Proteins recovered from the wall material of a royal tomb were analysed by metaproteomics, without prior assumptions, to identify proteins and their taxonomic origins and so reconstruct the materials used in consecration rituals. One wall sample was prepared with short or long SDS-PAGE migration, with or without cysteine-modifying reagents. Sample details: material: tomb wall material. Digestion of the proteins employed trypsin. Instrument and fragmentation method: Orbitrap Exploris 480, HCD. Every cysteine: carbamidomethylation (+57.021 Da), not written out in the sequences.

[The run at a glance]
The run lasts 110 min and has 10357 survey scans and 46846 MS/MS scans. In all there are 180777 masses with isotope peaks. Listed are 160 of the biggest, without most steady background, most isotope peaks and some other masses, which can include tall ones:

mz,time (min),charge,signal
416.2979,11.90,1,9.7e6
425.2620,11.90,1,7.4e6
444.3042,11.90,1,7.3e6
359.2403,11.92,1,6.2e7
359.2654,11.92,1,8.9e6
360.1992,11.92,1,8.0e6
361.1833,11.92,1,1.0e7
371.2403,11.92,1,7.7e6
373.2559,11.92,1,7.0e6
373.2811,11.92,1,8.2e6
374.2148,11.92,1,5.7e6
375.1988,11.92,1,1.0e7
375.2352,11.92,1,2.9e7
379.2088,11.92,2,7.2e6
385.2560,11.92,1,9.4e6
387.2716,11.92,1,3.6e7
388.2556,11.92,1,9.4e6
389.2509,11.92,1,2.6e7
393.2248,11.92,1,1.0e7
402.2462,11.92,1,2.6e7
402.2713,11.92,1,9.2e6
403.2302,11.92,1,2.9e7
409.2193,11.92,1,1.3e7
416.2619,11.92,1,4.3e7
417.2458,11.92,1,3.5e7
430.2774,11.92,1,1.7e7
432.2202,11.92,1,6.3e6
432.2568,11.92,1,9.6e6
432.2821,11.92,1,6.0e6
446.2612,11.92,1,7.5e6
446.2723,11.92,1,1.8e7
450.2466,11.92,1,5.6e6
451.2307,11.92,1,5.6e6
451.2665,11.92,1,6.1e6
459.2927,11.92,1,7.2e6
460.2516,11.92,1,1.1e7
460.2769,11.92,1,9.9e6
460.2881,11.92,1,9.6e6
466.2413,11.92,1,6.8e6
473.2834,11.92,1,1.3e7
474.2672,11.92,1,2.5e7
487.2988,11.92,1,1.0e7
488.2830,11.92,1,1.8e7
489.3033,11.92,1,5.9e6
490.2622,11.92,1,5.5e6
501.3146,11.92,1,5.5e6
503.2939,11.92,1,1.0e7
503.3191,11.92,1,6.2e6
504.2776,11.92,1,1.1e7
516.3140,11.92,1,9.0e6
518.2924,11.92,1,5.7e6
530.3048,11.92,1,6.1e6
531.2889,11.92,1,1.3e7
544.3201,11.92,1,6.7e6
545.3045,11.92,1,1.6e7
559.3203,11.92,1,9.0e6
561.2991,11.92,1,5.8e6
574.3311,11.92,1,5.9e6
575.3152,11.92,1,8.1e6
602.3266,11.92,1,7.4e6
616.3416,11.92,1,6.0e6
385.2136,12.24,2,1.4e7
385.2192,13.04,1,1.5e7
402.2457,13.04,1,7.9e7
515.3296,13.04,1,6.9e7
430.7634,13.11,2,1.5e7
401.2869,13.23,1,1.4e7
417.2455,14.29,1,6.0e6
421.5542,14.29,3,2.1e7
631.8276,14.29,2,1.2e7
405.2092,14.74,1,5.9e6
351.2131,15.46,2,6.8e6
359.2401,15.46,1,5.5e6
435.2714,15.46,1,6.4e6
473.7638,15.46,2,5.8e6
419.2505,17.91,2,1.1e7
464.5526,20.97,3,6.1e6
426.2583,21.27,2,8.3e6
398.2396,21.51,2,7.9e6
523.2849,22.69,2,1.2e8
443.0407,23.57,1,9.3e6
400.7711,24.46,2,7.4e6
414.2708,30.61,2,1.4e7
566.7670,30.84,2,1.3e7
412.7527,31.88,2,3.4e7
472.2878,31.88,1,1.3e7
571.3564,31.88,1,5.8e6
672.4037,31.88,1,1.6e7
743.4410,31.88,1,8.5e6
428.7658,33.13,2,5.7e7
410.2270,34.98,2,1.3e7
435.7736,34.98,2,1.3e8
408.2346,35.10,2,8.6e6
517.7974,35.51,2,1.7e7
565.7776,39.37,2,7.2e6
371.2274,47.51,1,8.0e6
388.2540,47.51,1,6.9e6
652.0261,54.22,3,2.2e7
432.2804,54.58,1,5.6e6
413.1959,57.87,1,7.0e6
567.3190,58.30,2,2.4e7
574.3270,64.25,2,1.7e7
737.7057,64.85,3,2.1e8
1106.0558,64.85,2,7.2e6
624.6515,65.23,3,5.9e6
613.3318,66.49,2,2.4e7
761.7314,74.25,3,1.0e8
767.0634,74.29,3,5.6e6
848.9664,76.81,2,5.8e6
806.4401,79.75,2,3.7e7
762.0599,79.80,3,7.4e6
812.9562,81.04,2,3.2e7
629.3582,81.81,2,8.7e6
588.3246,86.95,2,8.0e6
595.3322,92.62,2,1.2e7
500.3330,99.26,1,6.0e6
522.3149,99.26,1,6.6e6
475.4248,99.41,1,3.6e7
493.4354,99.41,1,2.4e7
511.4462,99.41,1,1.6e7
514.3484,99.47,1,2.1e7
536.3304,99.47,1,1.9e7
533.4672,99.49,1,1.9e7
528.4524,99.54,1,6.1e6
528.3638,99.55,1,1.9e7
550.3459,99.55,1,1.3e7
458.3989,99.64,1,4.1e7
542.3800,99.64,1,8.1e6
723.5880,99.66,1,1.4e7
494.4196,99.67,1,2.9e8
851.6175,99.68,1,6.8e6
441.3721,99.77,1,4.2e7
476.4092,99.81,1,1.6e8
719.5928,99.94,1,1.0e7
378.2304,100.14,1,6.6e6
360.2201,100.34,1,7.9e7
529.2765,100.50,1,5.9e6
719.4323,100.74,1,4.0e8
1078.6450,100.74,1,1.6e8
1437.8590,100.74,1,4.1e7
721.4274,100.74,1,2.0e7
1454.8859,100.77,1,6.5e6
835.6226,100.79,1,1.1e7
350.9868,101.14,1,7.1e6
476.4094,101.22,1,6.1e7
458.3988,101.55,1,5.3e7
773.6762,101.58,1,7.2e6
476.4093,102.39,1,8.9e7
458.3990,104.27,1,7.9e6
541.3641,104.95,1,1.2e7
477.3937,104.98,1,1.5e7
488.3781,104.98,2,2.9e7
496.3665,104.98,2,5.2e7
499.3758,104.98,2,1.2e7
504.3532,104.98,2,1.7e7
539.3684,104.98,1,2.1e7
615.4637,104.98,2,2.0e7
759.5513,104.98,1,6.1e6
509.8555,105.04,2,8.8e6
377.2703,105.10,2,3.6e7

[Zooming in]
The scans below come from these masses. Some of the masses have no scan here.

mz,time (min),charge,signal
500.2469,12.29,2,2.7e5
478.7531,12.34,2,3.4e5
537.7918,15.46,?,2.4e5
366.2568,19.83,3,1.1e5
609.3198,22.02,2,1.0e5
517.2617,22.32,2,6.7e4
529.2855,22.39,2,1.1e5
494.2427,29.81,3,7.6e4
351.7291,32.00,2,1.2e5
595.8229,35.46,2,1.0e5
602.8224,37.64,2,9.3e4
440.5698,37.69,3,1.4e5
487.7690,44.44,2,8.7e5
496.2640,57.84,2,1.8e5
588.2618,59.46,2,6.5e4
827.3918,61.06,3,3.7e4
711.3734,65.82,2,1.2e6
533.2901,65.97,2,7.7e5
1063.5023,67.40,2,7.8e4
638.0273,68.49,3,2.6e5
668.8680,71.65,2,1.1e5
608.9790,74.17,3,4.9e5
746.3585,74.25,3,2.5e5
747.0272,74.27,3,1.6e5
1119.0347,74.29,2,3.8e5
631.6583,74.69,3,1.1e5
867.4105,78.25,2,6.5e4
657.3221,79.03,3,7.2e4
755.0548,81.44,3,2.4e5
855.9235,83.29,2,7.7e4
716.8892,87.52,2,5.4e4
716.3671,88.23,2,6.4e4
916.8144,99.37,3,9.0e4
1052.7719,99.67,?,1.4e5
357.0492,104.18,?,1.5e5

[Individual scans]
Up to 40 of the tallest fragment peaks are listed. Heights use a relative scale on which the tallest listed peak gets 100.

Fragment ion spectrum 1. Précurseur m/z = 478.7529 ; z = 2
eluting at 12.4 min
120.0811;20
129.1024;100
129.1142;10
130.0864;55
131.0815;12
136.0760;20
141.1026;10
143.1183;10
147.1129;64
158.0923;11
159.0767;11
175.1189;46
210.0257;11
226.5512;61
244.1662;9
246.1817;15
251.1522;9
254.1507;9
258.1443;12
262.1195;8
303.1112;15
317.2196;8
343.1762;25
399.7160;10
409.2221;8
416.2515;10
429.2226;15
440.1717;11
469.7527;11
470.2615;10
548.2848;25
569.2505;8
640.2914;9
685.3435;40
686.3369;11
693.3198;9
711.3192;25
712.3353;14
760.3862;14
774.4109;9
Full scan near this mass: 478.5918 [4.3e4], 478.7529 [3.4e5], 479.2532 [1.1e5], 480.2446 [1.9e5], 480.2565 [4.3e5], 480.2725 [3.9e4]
Suggested sequence: GTLHCAAVK
Probability correct: 99%
Labelled peaks: 129.1024 = y1-H2O; 130.0864 = y1-NH3; 131.0815 = a2; 147.1129 = y1; 159.0767 = b2; 244.1662 = a3; 246.1817 = y2; 251.1522 = int(LH); 254.1507 = b3-H2O; 303.1112 = int(CAA); 317.2196 = y3; 343.1762 = y6(2+); 399.7160 = y7(2+); 409.2221 = b4; 440.1717 = int(HCAA); 469.7527 = precursor-H2O(2+); 548.2848 = y5; 569.2505 = b5; 640.2914 = b6; 685.3435 = y6; 693.3198 = b7-H2O; 711.3192 = b7

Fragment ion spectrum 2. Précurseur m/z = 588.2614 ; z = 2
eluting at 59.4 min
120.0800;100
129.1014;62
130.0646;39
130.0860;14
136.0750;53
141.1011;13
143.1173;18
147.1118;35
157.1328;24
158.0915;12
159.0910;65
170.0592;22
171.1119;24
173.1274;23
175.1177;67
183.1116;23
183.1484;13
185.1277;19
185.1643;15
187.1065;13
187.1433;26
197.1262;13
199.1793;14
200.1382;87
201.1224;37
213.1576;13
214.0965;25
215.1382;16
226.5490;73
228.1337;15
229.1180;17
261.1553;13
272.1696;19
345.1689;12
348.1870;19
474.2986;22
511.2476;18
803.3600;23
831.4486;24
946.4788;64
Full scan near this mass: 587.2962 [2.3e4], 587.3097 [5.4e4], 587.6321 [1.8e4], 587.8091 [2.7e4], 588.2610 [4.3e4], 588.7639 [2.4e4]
Suggested sequence: WWYEYSGGK
Probability correct: 99%
Labelled peaks: 129.1014 = y1-H2O; 130.0860 = y1-NH3; 136.0750 = imm Y; 147.1118 = y1; 159.0910 = imm W; 187.1065 = y2-NH3; 261.1553 = y3; 345.1689 = a2; 348.1870 = y4; 511.2476 = y5; 803.3600 = y7

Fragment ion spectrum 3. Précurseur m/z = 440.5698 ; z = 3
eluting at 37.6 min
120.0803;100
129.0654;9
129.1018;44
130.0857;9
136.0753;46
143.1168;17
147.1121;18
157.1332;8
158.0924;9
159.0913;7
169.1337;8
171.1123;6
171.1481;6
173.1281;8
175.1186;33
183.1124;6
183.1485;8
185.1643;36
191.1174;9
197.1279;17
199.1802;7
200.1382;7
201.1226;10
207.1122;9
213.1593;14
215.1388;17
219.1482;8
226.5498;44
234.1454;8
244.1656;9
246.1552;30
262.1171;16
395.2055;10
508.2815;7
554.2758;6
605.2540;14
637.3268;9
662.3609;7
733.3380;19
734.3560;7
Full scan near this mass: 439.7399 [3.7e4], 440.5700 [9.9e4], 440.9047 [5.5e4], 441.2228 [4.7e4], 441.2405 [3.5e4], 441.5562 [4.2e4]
Suggested sequence: IVFNIKEDDAR
Probability correct: 99%
Labelled peaks: 120.0803 = imm F; 158.0924 = y1-NH3; 175.1186 = y1; 185.1643 = a2; 213.1593 = b2; 246.1552 = y2; 554.2758 = y9(2+); 605.2540 = y5; 733.3380 = y6

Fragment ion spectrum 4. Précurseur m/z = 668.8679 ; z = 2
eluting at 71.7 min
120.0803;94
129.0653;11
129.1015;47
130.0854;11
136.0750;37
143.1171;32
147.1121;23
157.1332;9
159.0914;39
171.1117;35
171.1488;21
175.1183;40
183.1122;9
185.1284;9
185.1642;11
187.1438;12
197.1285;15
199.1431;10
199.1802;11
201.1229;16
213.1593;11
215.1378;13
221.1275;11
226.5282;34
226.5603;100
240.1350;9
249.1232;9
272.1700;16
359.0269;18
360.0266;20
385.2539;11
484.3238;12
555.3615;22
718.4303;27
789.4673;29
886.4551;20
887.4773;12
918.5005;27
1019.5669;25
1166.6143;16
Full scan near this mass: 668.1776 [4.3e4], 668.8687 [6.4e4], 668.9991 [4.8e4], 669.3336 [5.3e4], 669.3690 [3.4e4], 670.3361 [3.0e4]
Suggested sequence: AVFTEAYAVLPR
Probability correct: 99%
Labelled peaks: 120.0803 = imm F; 136.0750 = imm Y; 143.1171 = a2; 171.1117 = b2; 175.1183 = y1; 185.1642 = int(VL-CO); 213.1593 = int(VL); 221.1275 = int(FT-CO); 249.1232 = int(FT); 272.1700 = y2; 385.2539 = y3; 484.3238 = y4; 555.3615 = y5; 718.4303 = y6; 789.4673 = y7; 918.5005 = y8; 1166.6143 = y10

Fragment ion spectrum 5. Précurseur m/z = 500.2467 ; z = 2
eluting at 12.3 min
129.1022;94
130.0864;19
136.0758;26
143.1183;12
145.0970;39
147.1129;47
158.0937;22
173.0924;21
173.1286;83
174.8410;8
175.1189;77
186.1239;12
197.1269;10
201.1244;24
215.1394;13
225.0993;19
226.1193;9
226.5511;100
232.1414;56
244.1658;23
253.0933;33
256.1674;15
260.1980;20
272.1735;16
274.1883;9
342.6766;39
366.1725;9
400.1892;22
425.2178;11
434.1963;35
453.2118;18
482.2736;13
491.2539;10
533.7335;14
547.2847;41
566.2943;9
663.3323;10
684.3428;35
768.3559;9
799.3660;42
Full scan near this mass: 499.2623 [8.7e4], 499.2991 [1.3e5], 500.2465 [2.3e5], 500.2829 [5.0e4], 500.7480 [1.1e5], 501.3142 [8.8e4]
Suggested sequence: TVDHISDGR
Probability correct: 99%
Labelled peaks: 158.0937 = y1-NH3; 173.1286 = a2; 175.1189 = y1; 201.1244 = b2; 225.0993 = int(DH-CO); 232.1414 = y2; 253.0933 = int(DH); 342.6766 = y6(2+); 400.1892 = y7(2+); 425.2178 = a4; 434.1963 = y4; 453.2118 = b4; 547.2847 = y5; 566.2943 = b5; 684.3428 = y6; 768.3559 = b7; 799.3660 = y7

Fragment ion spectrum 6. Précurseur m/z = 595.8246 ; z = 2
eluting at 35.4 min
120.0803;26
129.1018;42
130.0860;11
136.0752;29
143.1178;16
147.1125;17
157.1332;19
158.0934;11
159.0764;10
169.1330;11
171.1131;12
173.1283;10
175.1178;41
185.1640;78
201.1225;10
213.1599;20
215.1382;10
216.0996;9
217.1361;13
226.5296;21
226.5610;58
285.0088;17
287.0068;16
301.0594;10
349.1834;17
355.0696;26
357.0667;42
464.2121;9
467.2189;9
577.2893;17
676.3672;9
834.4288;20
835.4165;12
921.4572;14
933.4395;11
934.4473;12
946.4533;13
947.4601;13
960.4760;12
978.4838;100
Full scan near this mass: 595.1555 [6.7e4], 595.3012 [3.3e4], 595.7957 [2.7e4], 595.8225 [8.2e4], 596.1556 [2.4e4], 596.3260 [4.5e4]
Suggested sequence: VIGSGTVLDSSR
Probability correct: 50%
Close rivals: VLGSGTVLDSSR [50%]
Labelled peaks (first sequence): 143.1178 = int(IG-CO); 158.0934 = y1-NH3; 159.0764 = int(GT); 171.1131 = int(IG); 173.1283 = int(TV-CO); 175.1178 = y1; 185.1640 = a2; 201.1225 = int(TV); 213.1599 = b2; 349.1834 = y3; 464.2121 = y4; 577.2893 = y5; 676.3672 = y6; 834.4288 = y8; 921.4572 = y9; 960.4760 = y10-H2O; 978.4838 = y10

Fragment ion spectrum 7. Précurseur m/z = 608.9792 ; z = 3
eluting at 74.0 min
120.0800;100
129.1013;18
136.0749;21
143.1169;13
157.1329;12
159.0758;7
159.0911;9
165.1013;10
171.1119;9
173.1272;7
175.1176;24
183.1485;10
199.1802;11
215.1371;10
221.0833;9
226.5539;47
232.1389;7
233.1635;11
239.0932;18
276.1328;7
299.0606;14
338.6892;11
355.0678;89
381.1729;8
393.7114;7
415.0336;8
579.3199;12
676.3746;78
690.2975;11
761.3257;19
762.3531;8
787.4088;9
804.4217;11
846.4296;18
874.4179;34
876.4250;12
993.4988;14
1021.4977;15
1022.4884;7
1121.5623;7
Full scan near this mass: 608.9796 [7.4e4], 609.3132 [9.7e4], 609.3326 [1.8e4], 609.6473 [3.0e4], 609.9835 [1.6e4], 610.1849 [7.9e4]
Suggested sequence: FRCPEALFQPSFLGR
Probability correct: 99%
Labelled peaks: 120.0800 = imm F; 143.1169 = int(LG-CO); 171.1119 = int(LG); 175.1176 = y1; 232.1389 = y2; 276.1328 = int(FQ); 338.6892 = y6(2+); 381.1729 = b6(2+); 393.7114 = y7-H2O(2+); 579.3199 = y5; 676.3746 = y6; 690.2975 = b5; 761.3257 = b6; 787.4088 = y7-NH3; 804.4217 = y7; 874.4179 = b7; 1021.4977 = b8

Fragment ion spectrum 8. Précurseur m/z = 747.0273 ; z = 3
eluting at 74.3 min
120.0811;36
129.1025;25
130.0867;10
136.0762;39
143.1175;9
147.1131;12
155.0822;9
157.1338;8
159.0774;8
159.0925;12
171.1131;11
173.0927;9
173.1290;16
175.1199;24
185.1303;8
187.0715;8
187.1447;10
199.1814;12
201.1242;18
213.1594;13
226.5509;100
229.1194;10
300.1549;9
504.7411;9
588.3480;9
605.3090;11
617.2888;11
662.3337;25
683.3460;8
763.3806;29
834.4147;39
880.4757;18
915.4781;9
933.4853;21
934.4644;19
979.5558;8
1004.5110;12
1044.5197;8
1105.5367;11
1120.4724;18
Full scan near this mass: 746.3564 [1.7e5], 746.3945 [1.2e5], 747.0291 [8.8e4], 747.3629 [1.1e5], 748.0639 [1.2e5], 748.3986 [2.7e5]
Suggested sequence: SGETEDTTIADLAVATGCGQIK at M+2
Probability correct: 90%
Labelled peaks: 129.1025 = y1-H2O; 130.0867 = y1-NH3; 147.1131 = y1; 300.1549 = int(IAD); 605.3090 = y5; 662.3337 = y6; 763.3806 = y7; 834.4147 = y8; 915.4781 = y9-H2O; 933.4853 = y9; 1004.5110 = y10; 1120.4724 = b11

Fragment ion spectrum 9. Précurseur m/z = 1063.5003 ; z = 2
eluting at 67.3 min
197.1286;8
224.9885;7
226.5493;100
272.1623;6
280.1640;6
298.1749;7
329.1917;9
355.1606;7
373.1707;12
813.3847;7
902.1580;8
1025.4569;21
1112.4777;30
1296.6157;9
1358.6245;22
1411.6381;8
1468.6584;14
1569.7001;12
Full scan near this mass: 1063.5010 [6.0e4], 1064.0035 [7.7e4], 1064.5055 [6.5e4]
Suggested sequence: VDTGIATGDAISPDYDSMVAK
Probability correct: 90%
Labelled peaks: 272.1623 = int(TGI); 280.1640 = int(ISP-H2O); 298.1749 = int(ISP); 355.1606 = b4-H2O; 373.1707 = b4; 813.3847 = y7; 1025.4569 = y9; 1112.4777 = y10; 1296.6157 = y12; 1411.6381 = y13; 1468.6584 = y14; 1569.7001 = y15

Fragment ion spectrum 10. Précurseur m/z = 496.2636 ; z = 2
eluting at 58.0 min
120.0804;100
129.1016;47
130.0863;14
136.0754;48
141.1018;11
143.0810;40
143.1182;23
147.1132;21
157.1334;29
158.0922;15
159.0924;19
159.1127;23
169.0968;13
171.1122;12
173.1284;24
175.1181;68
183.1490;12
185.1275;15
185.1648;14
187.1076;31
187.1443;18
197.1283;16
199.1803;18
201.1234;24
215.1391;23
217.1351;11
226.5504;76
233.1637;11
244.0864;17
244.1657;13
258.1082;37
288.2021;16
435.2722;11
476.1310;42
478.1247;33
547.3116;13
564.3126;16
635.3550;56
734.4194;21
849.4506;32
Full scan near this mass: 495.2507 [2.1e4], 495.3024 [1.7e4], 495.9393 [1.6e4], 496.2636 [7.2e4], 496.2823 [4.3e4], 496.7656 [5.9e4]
Suggested sequence: AADVAEFLR
Probability correct: 99%
Labelled peaks: 120.0804 = imm F; 143.0810 = b2; 158.0922 = y1-NH3; 175.1181 = y1; 258.1082 = b3; 288.2021 = y2; 435.2722 = y3; 564.3126 = y4; 635.3550 = y5; 734.4194 = y6; 849.4506 = y7

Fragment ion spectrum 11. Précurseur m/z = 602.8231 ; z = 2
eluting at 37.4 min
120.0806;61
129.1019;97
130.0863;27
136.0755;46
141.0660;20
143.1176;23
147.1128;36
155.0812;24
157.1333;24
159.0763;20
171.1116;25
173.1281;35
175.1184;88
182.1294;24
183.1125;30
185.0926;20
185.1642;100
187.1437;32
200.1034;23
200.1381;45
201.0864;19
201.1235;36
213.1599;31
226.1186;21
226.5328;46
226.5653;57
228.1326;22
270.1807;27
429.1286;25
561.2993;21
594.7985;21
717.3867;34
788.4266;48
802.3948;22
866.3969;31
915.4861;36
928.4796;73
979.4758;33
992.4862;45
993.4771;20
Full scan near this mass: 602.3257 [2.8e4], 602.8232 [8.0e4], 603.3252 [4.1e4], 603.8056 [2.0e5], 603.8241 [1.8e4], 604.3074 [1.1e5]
Suggested sequence: VLGM[Oxidation]AGVLDSAR
Probability correct: 99%
Labelled peaks: 175.1184 = y1; 185.1642 = a2; 213.1599 = b2; 228.1326 = int(AGV); 270.1807 = b3; 561.2993 = y5; 717.3867 = y7; 788.4266 = y8; 928.4796 = y10-CH4SO; 992.4862 = y10

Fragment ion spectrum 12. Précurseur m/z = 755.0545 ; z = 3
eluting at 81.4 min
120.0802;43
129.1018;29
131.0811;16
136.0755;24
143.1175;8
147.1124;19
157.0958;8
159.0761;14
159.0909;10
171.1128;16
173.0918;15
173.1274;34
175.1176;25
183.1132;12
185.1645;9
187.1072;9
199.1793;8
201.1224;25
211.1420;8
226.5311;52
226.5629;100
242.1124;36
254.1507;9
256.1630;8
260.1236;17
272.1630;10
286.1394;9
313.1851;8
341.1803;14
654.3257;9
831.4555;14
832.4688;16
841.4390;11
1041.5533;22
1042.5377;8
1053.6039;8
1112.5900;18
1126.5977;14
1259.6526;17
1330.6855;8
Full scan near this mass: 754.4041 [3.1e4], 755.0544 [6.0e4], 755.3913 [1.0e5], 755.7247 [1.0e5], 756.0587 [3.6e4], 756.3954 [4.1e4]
Suggested sequence: SATVTAVTDSAFASLSHEDLLK
Probability correct: 90%
Labelled peaks: 120.0802 = imm F; 129.1018 = y1-H2O; 131.0811 = a2; 147.1124 = y1; 159.0761 = b2; 242.1124 = b3-H2O; 260.1236 = b3; 341.1803 = b4-H2O; 841.4390 = y7; 1041.5533 = y9; 1112.5900 = y10; 1259.6526 = y11; 1330.6855 = y12

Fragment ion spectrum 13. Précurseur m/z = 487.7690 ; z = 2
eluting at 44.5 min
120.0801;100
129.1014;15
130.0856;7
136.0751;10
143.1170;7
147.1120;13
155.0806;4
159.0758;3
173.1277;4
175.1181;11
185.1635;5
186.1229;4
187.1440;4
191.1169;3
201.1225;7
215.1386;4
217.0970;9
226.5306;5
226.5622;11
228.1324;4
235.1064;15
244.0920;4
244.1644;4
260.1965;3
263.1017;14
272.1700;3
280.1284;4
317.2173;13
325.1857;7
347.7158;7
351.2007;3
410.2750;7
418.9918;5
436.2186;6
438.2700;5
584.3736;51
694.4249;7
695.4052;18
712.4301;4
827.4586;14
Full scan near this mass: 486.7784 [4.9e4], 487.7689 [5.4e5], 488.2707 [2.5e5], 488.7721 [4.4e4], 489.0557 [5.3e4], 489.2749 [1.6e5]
Suggested sequence: FDQPGLGLK
Probability correct: 99%
Labelled peaks: 120.0801 = imm F; 129.1014 = y1-H2O; 130.0856 = y1-NH3; 147.1120 = y1; 155.0806 = int(PG); 228.1324 = int(GLG); 235.1064 = a2; 244.0920 = int(DQ); 244.1644 = y5(2+); 260.1965 = y2; 263.1017 = b2; 317.2173 = y3; 325.1857 = int(PGLG); 438.2700 = int(PGLGL); 584.3736 = y6; 695.4052 = y7-NH3; 712.4301 = y7; 827.4586 = y8

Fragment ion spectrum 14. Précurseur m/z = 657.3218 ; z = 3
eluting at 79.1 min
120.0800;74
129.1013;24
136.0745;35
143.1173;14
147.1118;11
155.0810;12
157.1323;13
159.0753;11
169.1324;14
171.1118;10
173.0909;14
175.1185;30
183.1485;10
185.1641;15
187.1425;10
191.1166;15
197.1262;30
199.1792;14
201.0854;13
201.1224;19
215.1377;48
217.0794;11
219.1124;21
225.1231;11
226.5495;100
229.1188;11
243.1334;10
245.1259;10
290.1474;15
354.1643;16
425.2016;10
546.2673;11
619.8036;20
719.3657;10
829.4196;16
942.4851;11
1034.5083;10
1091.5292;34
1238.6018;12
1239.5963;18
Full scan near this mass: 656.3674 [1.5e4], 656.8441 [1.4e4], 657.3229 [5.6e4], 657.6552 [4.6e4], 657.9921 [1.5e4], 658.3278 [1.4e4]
Suggested sequence: ELEAFAAFGSDLDDVSKR
Probability correct: 90%
Labelled peaks: 120.0800 = imm F; 175.1185 = y1; 215.1377 = a2; 225.1231 = b2-H2O; 243.1334 = b2; 290.1474 = int(AFA); 354.1643 = b3-H2O; 425.2016 = b4-H2O; 546.2673 = y10(2+); 619.8036 = y11(2+); 719.3657 = y6; 1034.5083 = y9; 1091.5292 = y10; 1238.6018 = y11; 1239.5963 = y11+i

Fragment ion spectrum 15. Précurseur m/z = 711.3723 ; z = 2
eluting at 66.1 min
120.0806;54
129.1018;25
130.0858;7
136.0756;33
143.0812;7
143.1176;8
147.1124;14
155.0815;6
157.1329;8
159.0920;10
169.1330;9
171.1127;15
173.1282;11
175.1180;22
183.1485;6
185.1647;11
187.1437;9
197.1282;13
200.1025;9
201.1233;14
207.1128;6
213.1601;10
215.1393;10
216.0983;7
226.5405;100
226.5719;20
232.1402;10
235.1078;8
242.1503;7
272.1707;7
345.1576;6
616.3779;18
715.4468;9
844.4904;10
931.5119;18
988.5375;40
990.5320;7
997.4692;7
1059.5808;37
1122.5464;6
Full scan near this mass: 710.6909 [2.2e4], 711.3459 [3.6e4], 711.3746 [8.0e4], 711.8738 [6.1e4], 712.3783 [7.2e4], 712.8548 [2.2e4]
Suggested sequence: FSQAGSEVSALLGR
Probability correct: 99%
Labelled peaks: 120.0806 = imm F; 175.1180 = y1; 207.1128 = a2; 216.0983 = int(AGS); 232.1402 = y2; 235.1078 = b2; 345.1576 = b3-H2O; 616.3779 = y6; 715.4468 = y7; 844.4904 = y8; 988.5375 = y10; 1059.5808 = y11

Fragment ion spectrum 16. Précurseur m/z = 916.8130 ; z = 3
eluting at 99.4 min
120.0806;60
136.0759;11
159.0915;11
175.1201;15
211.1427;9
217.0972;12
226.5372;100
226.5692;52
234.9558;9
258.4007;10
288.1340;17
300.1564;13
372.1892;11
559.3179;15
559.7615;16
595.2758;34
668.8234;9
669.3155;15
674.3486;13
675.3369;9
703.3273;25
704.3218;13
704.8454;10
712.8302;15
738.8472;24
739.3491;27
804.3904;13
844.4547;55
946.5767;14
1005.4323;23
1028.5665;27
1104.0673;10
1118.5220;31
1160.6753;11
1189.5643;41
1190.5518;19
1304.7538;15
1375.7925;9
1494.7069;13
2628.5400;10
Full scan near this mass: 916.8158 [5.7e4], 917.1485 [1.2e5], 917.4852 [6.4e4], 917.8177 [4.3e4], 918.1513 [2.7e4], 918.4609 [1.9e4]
Suggested sequence: FPDPSSNPYLAFSALLLAGIDGIQNK
Probability correct: 90%
Labelled peaks: 120.0806 = imm F; 136.0759 = imm Y; 372.1892 = y3-NH3; 559.3179 = y5; 674.3486 = y6; 844.4547 = y8; 1005.4323 = b9; 1028.5665 = y10; 1118.5220 = b10; 1189.5643 = b11; 1494.7069 = b14

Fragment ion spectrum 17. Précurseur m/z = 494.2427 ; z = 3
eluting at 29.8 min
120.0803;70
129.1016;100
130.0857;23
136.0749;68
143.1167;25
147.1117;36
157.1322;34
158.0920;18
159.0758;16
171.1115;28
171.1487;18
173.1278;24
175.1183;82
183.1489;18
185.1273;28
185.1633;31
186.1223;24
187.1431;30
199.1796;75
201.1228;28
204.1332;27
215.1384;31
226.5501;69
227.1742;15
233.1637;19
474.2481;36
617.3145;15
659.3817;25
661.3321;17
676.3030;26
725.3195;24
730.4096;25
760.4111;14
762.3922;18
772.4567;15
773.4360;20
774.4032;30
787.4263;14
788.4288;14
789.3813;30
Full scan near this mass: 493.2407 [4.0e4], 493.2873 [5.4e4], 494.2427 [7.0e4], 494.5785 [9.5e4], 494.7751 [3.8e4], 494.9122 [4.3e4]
Suggested sequence: LIEDGKDIDYDGK
Probability correct: 90%
Labelled peaks: 129.1016 = y1-H2O; 130.0857 = y1-NH3; 136.0749 = imm Y; 147.1117 = y1; 186.1223 = y2-H2O; 199.1796 = a2; 204.1332 = y2; 227.1742 = b2

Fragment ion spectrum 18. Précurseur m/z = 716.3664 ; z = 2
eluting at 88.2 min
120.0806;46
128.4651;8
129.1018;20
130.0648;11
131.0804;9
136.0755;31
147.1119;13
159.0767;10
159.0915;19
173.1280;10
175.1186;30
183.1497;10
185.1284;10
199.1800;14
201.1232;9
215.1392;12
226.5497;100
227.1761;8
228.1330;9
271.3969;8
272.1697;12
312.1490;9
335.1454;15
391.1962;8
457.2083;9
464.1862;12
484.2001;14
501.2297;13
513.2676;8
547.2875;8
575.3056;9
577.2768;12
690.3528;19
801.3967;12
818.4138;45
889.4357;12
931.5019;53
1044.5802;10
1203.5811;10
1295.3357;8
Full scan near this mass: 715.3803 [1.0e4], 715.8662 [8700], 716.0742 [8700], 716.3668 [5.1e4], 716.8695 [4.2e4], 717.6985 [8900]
Suggested sequence: TGDNLLQLLECR
Probability correct: 99%
Labelled peaks: 131.0804 = a2; 159.0767 = b2; 175.1186 = y1; 335.1454 = y2; 464.1862 = y3; 484.2001 = b5-NH3; 501.2297 = b5; 577.2768 = y4; 690.3528 = y5; 801.3967 = y6-NH3; 818.4138 = y6; 931.5019 = y7; 1044.5802 = y8

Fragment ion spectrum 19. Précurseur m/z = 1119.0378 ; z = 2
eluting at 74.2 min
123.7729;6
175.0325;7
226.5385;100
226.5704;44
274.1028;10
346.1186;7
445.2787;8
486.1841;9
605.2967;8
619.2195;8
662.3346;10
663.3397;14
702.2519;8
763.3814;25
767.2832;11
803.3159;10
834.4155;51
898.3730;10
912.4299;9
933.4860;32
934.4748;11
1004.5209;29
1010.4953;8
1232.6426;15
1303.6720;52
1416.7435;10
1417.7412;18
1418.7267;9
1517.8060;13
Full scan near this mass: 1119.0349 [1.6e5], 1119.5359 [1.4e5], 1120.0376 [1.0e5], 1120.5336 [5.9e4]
Suggested sequence: SGETEDTTIADLAVATGCGQIK
Probability correct: 99%
Labelled peaks: 274.1028 = b3; 346.1186 = int(CGQ); 445.2787 = y4; 486.1841 = b5-H2O; 619.2195 = b6; 662.3346 = y6; 702.2519 = b7-H2O; 763.3814 = y7; 803.3159 = b8-H2O; 834.4155 = y8; 933.4860 = y9; 1004.5209 = y10; 1232.6426 = y12; 1303.6720 = y13; 1416.7435 = y14; 1517.8060 = y15

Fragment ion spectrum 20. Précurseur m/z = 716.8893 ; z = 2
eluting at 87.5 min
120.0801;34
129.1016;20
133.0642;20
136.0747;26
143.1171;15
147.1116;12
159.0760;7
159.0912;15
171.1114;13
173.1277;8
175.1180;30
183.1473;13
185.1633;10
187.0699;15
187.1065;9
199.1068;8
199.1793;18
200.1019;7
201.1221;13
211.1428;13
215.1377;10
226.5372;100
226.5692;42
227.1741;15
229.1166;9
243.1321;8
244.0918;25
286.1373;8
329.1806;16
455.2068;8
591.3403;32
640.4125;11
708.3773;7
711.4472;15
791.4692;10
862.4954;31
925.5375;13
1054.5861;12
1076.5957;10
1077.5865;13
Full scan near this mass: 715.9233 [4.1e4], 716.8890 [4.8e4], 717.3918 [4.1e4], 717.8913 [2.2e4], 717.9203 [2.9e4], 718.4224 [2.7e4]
Suggested sequence: GEGLDVASLPFSLK
Probability correct: 99%
Labelled peaks: 120.0801 = imm F; 129.1016 = y1-H2O; 147.1116 = y1; 159.0760 = a2; 187.0699 = b2; 244.0918 = b3; 286.1373 = int(GLD); 591.3403 = y5; 708.3773 = precursor-NH3(2+); 791.4692 = y7; 862.4954 = y8; 1076.5957 = y10

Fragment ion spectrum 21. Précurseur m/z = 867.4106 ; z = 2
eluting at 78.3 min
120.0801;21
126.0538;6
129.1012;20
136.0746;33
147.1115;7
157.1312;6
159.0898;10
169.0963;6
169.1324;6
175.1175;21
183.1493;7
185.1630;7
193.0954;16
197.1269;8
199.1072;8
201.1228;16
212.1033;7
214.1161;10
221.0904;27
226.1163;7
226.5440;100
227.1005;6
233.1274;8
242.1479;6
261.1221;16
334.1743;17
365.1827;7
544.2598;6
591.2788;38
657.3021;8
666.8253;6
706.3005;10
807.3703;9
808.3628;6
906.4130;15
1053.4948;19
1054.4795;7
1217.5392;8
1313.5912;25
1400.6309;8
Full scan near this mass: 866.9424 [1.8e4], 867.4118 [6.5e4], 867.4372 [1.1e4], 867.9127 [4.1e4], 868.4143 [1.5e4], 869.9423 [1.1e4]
Suggested sequence: GYLSPYFVTDPEAM[Oxidation]K
Probability correct: 99%
Labelled peaks: 120.0801 = imm F; 129.1012 = y1-H2O; 136.0746 = imm Y; 147.1115 = y1; 193.0954 = a2; 199.1072 = int(PE-CO); 201.1228 = int(LS); 221.0904 = b2; 227.1005 = int(PE); 233.1274 = int(PY-CO); 261.1221 = int(PY); 334.1743 = b3; 365.1827 = y3; 591.2788 = y5; 657.3021 = y11(2+); 706.3005 = y6; 906.4130 = y8; 1053.4948 = y9; 1313.5912 = y11; 1400.6309 = y12

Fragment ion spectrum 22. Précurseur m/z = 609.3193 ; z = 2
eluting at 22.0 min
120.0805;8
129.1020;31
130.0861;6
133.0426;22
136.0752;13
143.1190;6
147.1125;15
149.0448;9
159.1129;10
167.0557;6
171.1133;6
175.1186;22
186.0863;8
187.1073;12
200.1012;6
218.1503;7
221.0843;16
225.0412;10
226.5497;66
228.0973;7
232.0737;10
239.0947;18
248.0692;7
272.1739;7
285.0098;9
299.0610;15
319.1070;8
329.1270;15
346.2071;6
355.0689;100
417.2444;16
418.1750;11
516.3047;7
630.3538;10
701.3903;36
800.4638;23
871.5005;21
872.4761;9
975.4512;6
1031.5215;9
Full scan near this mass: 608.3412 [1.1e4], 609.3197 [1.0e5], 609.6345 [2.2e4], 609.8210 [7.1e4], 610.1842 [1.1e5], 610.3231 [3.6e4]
Suggested sequence: VSCAVANVAQAK
Probability correct: 99%
Labelled peaks: 129.1020 = y1-H2O; 130.0861 = y1-NH3; 133.0426 = imm C(cam); 147.1125 = y1; 159.1129 = a2; 187.1073 = b2; 218.1503 = y2; 319.1070 = int(SCA); 329.1270 = b3-H2O; 346.2071 = y3; 417.2444 = y4; 418.1750 = b4; 516.3047 = y5; 630.3538 = y6; 701.3903 = y7; 800.4638 = y8; 871.5005 = y9; 1031.5215 = y10

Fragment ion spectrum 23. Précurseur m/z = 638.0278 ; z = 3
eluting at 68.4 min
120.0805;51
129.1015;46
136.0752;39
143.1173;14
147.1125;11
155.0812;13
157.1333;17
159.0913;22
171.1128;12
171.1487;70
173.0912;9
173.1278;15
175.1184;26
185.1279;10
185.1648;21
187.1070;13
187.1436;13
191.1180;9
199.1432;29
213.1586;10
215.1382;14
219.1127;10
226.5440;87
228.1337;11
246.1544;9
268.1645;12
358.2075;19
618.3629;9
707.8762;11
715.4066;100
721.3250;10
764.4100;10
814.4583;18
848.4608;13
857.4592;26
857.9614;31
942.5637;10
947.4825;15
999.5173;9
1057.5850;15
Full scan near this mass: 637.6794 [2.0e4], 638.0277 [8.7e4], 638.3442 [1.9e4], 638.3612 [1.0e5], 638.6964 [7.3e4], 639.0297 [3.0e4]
Suggested sequence: VVSVLNGWDKVPGATITR
Probability correct: 90%
Labelled peaks: 155.0812 = int(PG); 159.0913 = imm W; 171.1487 = a2; 173.0912 = int(AT); 175.1184 = y1; 185.1648 = int(VL-CO); 187.1070 = int(VS); 187.1436 = int(TI-CO); 199.1432 = b2; 213.1586 = int(VL); 215.1382 = int(TI); 228.1337 = int(LN); 268.1645 = b3-H2O; 358.2075 = y7(2+); 618.3629 = y6; 707.8762 = y13(2+); 715.4066 = y7; 764.4100 = y14(2+); 848.4608 = y16-H2O(2+); 857.4592 = y16(2+); 857.9614 = y16(2+)+i; 942.5637 = y9; 1057.5850 = y10

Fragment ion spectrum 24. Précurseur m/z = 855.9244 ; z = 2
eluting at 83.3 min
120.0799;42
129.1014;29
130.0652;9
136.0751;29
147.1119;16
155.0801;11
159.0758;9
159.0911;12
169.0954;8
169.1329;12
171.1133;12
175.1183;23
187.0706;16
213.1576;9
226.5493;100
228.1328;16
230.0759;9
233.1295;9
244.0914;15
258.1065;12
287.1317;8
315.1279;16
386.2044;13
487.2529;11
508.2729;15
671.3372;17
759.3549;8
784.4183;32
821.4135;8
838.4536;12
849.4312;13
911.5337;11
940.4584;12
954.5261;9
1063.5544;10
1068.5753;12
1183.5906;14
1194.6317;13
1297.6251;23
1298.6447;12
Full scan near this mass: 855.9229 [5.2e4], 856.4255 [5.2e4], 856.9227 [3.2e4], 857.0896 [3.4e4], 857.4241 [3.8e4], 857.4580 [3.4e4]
Suggested sequence: ADAGVNDNGLLYDFVK
Probability correct: 99%
Labelled peaks: 120.0799 = imm F; 129.1014 = y1-H2O; 136.0751 = imm Y; 147.1119 = y1; 159.0758 = a2; 187.0706 = b2; 228.1328 = int(AGV); 244.0914 = int(DAG); 258.1065 = b3; 287.1317 = a4; 315.1279 = b4; 508.2729 = y4; 671.3372 = y5; 784.4183 = y6; 954.5261 = y8; 1068.5753 = y9; 1183.5906 = y10; 1297.6251 = y11

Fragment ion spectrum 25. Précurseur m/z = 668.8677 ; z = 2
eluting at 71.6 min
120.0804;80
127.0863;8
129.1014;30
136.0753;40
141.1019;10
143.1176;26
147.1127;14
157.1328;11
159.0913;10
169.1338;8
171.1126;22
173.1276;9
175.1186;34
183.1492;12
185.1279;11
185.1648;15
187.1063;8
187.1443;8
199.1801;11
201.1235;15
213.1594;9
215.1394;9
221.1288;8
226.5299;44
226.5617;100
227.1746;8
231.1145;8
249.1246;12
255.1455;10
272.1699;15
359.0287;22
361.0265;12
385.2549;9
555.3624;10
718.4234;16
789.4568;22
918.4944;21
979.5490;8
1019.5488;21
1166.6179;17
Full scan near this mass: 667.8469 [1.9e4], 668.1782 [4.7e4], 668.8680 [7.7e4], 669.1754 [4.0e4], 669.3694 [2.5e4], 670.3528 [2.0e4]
Same precursor as scan 4 and at about the same time. The peaks in common include that scan's y1, y2, y3, y5, y6, y7, y8 and y10.
Suggested sequence: AVFTEAYAVLPR
Probability correct: 99%
Labelled peaks: 120.0804 = imm F; 136.0753 = imm Y; 143.1176 = a2; 171.1126 = b2; 175.1186 = y1; 185.1648 = int(VL-CO); 213.1594 = int(VL); 221.1288 = int(FT-CO); 231.1145 = int(FT-H2O); 249.1246 = int(FT); 255.1455 = y2-NH3; 272.1699 = y2; 385.2549 = y3; 555.3624 = y5; 718.4234 = y6; 789.4568 = y7; 918.4944 = y8; 1019.5488 = y9; 1166.6179 = y10

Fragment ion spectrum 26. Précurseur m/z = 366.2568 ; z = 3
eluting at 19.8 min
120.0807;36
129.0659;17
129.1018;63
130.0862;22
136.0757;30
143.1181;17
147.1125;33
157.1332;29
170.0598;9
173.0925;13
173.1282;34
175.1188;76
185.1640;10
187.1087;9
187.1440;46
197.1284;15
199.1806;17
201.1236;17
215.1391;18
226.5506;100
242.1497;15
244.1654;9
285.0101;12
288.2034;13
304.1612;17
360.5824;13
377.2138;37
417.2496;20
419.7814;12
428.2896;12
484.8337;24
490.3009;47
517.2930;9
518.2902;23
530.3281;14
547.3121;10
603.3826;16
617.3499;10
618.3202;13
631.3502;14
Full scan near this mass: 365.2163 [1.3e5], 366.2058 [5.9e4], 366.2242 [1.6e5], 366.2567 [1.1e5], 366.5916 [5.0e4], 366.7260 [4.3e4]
Suggested sequence: KLKLVLNIR
Probability correct: 45%
Close rivals: KIQVIK[Methyl]VVR [10%]
Labelled peaks (first sequence): 175.1188 = y1; 288.2034 = y2; 360.5824 = precursor-NH3(3+); 419.7814 = y7-NH3(2+); 428.2896 = y7(2+); 484.8337 = y8(2+)

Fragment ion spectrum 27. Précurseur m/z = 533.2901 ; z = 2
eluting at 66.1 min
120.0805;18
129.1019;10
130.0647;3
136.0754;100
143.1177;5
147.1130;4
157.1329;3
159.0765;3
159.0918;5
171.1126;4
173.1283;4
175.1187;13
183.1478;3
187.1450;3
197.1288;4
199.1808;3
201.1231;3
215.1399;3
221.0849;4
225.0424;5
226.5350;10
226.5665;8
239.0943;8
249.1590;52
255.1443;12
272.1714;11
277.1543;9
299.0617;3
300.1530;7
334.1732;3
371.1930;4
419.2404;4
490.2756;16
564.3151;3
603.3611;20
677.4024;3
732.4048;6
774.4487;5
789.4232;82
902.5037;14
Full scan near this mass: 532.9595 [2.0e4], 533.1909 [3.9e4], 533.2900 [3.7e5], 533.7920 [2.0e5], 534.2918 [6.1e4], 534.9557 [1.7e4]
Suggested sequence: YLGELAFPR
Probability correct: 99%
Labelled peaks: 120.0805 = imm F; 136.0754 = imm Y; 143.1177 = int(LG-CO); 171.1126 = int(LG); 175.1187 = y1; 249.1590 = a2; 255.1443 = y2-NH3; 272.1714 = y2; 277.1543 = b2; 300.1530 = int(LGE); 334.1732 = b3; 371.1930 = int(GELA); 419.2404 = y3; 490.2756 = y4; 603.3611 = y5; 732.4048 = y6; 789.4232 = y7; 902.5037 = y8

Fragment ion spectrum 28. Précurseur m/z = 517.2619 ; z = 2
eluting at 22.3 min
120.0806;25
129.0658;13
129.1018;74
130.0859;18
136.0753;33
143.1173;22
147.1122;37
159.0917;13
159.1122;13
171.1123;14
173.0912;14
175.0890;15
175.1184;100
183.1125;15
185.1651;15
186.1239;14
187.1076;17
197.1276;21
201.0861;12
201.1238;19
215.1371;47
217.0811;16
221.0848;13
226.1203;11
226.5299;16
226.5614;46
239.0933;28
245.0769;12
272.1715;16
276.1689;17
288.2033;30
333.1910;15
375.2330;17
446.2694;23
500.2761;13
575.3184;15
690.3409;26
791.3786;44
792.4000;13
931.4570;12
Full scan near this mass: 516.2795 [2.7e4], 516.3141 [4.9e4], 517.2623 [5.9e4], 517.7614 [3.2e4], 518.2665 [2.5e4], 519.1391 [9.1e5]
Suggested sequence: ELTDEAVTR
Probability correct: 99%
Labelled peaks: 175.1184 = y1; 215.1371 = a2; 276.1689 = y2; 375.2330 = y3; 446.2694 = y4; 575.3184 = y5; 690.3409 = y6; 791.3786 = y7

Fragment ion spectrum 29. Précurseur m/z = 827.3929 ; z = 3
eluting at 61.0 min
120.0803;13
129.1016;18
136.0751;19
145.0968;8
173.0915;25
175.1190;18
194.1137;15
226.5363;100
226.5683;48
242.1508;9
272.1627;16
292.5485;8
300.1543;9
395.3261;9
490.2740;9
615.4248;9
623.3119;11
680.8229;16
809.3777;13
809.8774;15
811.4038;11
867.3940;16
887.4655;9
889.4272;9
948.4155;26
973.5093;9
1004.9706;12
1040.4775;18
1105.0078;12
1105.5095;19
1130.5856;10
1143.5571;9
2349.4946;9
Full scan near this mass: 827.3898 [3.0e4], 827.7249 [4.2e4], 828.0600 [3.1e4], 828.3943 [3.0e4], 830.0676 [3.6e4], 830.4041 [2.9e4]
Suggested sequence: TAVEALYDAADDDSATGGPDLTRR
Probability correct: 90%
Labelled peaks: 136.0751 = imm Y; 145.0968 = a2; 173.0915 = b2; 175.1190 = y1; 272.1627 = b3; 300.1543 = int(AVE); 623.3119 = y12(2+); 680.8229 = y13(2+); 809.3777 = y16(2+); 809.8774 = y16(2+)+i; 948.4155 = y18(2+); 1004.9706 = y19(2+); 1040.4775 = y20(2+); 1105.0078 = y21(2+); 1105.5095 = y21(2+)+i; 1130.5856 = y11

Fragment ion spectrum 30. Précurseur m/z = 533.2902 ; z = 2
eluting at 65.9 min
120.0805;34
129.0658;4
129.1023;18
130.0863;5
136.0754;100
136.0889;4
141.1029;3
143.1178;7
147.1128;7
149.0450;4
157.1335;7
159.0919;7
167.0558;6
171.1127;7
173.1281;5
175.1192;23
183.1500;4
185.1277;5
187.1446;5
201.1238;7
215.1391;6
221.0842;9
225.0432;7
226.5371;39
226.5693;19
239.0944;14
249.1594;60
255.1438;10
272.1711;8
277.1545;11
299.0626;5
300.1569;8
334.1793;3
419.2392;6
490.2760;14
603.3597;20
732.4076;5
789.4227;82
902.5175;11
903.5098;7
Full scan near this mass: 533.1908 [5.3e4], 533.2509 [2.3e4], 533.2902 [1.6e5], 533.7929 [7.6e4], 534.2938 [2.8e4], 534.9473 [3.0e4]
Same precursor as scan 27 and at about the same time. Shared peaks include scan 27's y1, y2, y3, y4, y5, y6, y7 and y8.
Suggested sequence: YLGELAFPR
Probability correct: 99%
Labelled peaks: 120.0805 = imm F; 136.0754 = imm Y; 143.1178 = int(LG-CO); 157.1335 = int(LA-CO); 171.1127 = int(LG); 175.1192 = y1; 185.1277 = int(LA); 249.1594 = a2; 255.1438 = y2-NH3; 272.1711 = y2; 277.1545 = b2; 300.1569 = int(LGE); 334.1793 = b3; 419.2392 = y3; 490.2760 = y4; 603.3597 = y5; 732.4076 = y6; 789.4227 = y7; 902.5175 = y8

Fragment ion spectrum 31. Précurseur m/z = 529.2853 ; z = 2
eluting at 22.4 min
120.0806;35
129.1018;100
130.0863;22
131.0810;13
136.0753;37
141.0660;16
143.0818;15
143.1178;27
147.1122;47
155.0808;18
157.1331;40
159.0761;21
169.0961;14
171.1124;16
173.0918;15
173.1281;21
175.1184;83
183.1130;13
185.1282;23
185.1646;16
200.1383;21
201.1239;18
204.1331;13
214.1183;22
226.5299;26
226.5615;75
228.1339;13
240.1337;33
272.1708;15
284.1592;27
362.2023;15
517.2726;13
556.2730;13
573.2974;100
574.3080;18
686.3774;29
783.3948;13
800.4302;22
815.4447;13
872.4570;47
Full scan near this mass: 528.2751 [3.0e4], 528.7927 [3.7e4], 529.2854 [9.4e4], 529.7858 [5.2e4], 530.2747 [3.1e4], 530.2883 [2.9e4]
Suggested sequence: GTVNLPNGTGK
Probability correct: 98%
Labelled peaks: 129.1018 = y1-H2O; 130.0863 = y1-NH3; 131.0810 = a2; 141.0660 = b2-H2O; 147.1122 = y1; 159.0761 = b2; 204.1331 = y2; 240.1337 = b3-H2O; 362.2023 = y4; 556.2730 = y6-NH3; 573.2974 = y6; 686.3774 = y7; 783.3948 = y8-NH3; 800.4302 = y8

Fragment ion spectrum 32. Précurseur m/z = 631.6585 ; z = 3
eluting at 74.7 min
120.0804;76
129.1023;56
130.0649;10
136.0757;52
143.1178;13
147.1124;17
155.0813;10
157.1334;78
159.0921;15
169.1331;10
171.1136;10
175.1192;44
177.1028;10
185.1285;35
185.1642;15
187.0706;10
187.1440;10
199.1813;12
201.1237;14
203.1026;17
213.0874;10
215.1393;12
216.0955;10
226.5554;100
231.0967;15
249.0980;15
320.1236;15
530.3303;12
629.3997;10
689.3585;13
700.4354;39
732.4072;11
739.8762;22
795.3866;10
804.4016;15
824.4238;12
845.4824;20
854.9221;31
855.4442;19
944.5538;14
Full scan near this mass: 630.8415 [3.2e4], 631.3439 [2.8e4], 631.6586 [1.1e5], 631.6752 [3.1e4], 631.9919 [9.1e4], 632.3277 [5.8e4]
Suggested sequence: ALTETDGDFDKAVELLR
Probability correct: 99%
Labelled peaks: 120.0804 = imm F; 143.1178 = int(AV-CO); 157.1334 = a2; 171.1136 = int(AV); 175.1192 = y1; 185.1285 = b2; 187.1440 = int(LT-CO); 203.1026 = int(TE-CO); 213.0874 = int(TE-H2O); 215.1393 = int(LT); 231.0967 = int(TE); 320.1236 = int(GDF); 530.3303 = y4; 629.3997 = y5; 689.3585 = y12(2+); 700.4354 = y6; 739.8762 = y13(2+); 804.4016 = y14(2+); 854.9221 = y15(2+)

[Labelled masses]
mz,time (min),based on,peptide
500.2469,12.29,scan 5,TVDHISDGR
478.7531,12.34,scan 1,GTLHCAAVK
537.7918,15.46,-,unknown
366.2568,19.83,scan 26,KLKLVLNIR (only a guess)
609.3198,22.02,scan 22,VSCAVANVAQAK
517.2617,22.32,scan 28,ELTDEAVTR
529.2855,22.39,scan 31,GTVNLPNGTGK
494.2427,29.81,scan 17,LIEDGKDIDYDGK
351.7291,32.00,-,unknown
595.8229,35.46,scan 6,VIGSGTVLDSSR (I or L uncertain)
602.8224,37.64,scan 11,VLGM[Oxidation]AGVLDSAR
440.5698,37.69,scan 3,IVFNIKEDDAR
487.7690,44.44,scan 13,FDQPGLGLK
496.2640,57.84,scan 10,AADVAEFLR
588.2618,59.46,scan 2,WWYEYSGGK
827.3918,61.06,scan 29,TAVEALYDAADDDSATGGPDLTRR
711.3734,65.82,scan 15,FSQAGSEVSALLGR
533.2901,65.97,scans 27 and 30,YLGELAFPR
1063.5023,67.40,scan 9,VDTGIATGDAISPDYDSMVAK
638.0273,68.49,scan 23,VVSVLNGWDKVPGATITR
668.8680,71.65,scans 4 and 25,AVFTEAYAVLPR
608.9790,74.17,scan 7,FRCPEALFQPSFLGR
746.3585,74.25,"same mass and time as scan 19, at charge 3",SGETEDTTIADLAVATGCGQIK
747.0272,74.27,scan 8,SGETEDTTIADLAVATGCGQIK at M+2
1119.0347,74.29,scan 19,SGETEDTTIADLAVATGCGQIK
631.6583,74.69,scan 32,ALTETDGDFDKAVELLR
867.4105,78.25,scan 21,GYLSPYFVTDPEAM[Oxidation]K
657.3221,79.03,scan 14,ELEAFAAFGSDLDDVSKR
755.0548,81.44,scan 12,SATVTAVTDSAFASLSHEDLLK
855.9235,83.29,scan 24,ADAGVNDNGLLYDFVK
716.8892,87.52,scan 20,GEGLDVASLPFSLK
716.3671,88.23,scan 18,TGDNLLQLLECR
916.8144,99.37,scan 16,FPDPSSNPYLAFSALLLAGIDGIQNK
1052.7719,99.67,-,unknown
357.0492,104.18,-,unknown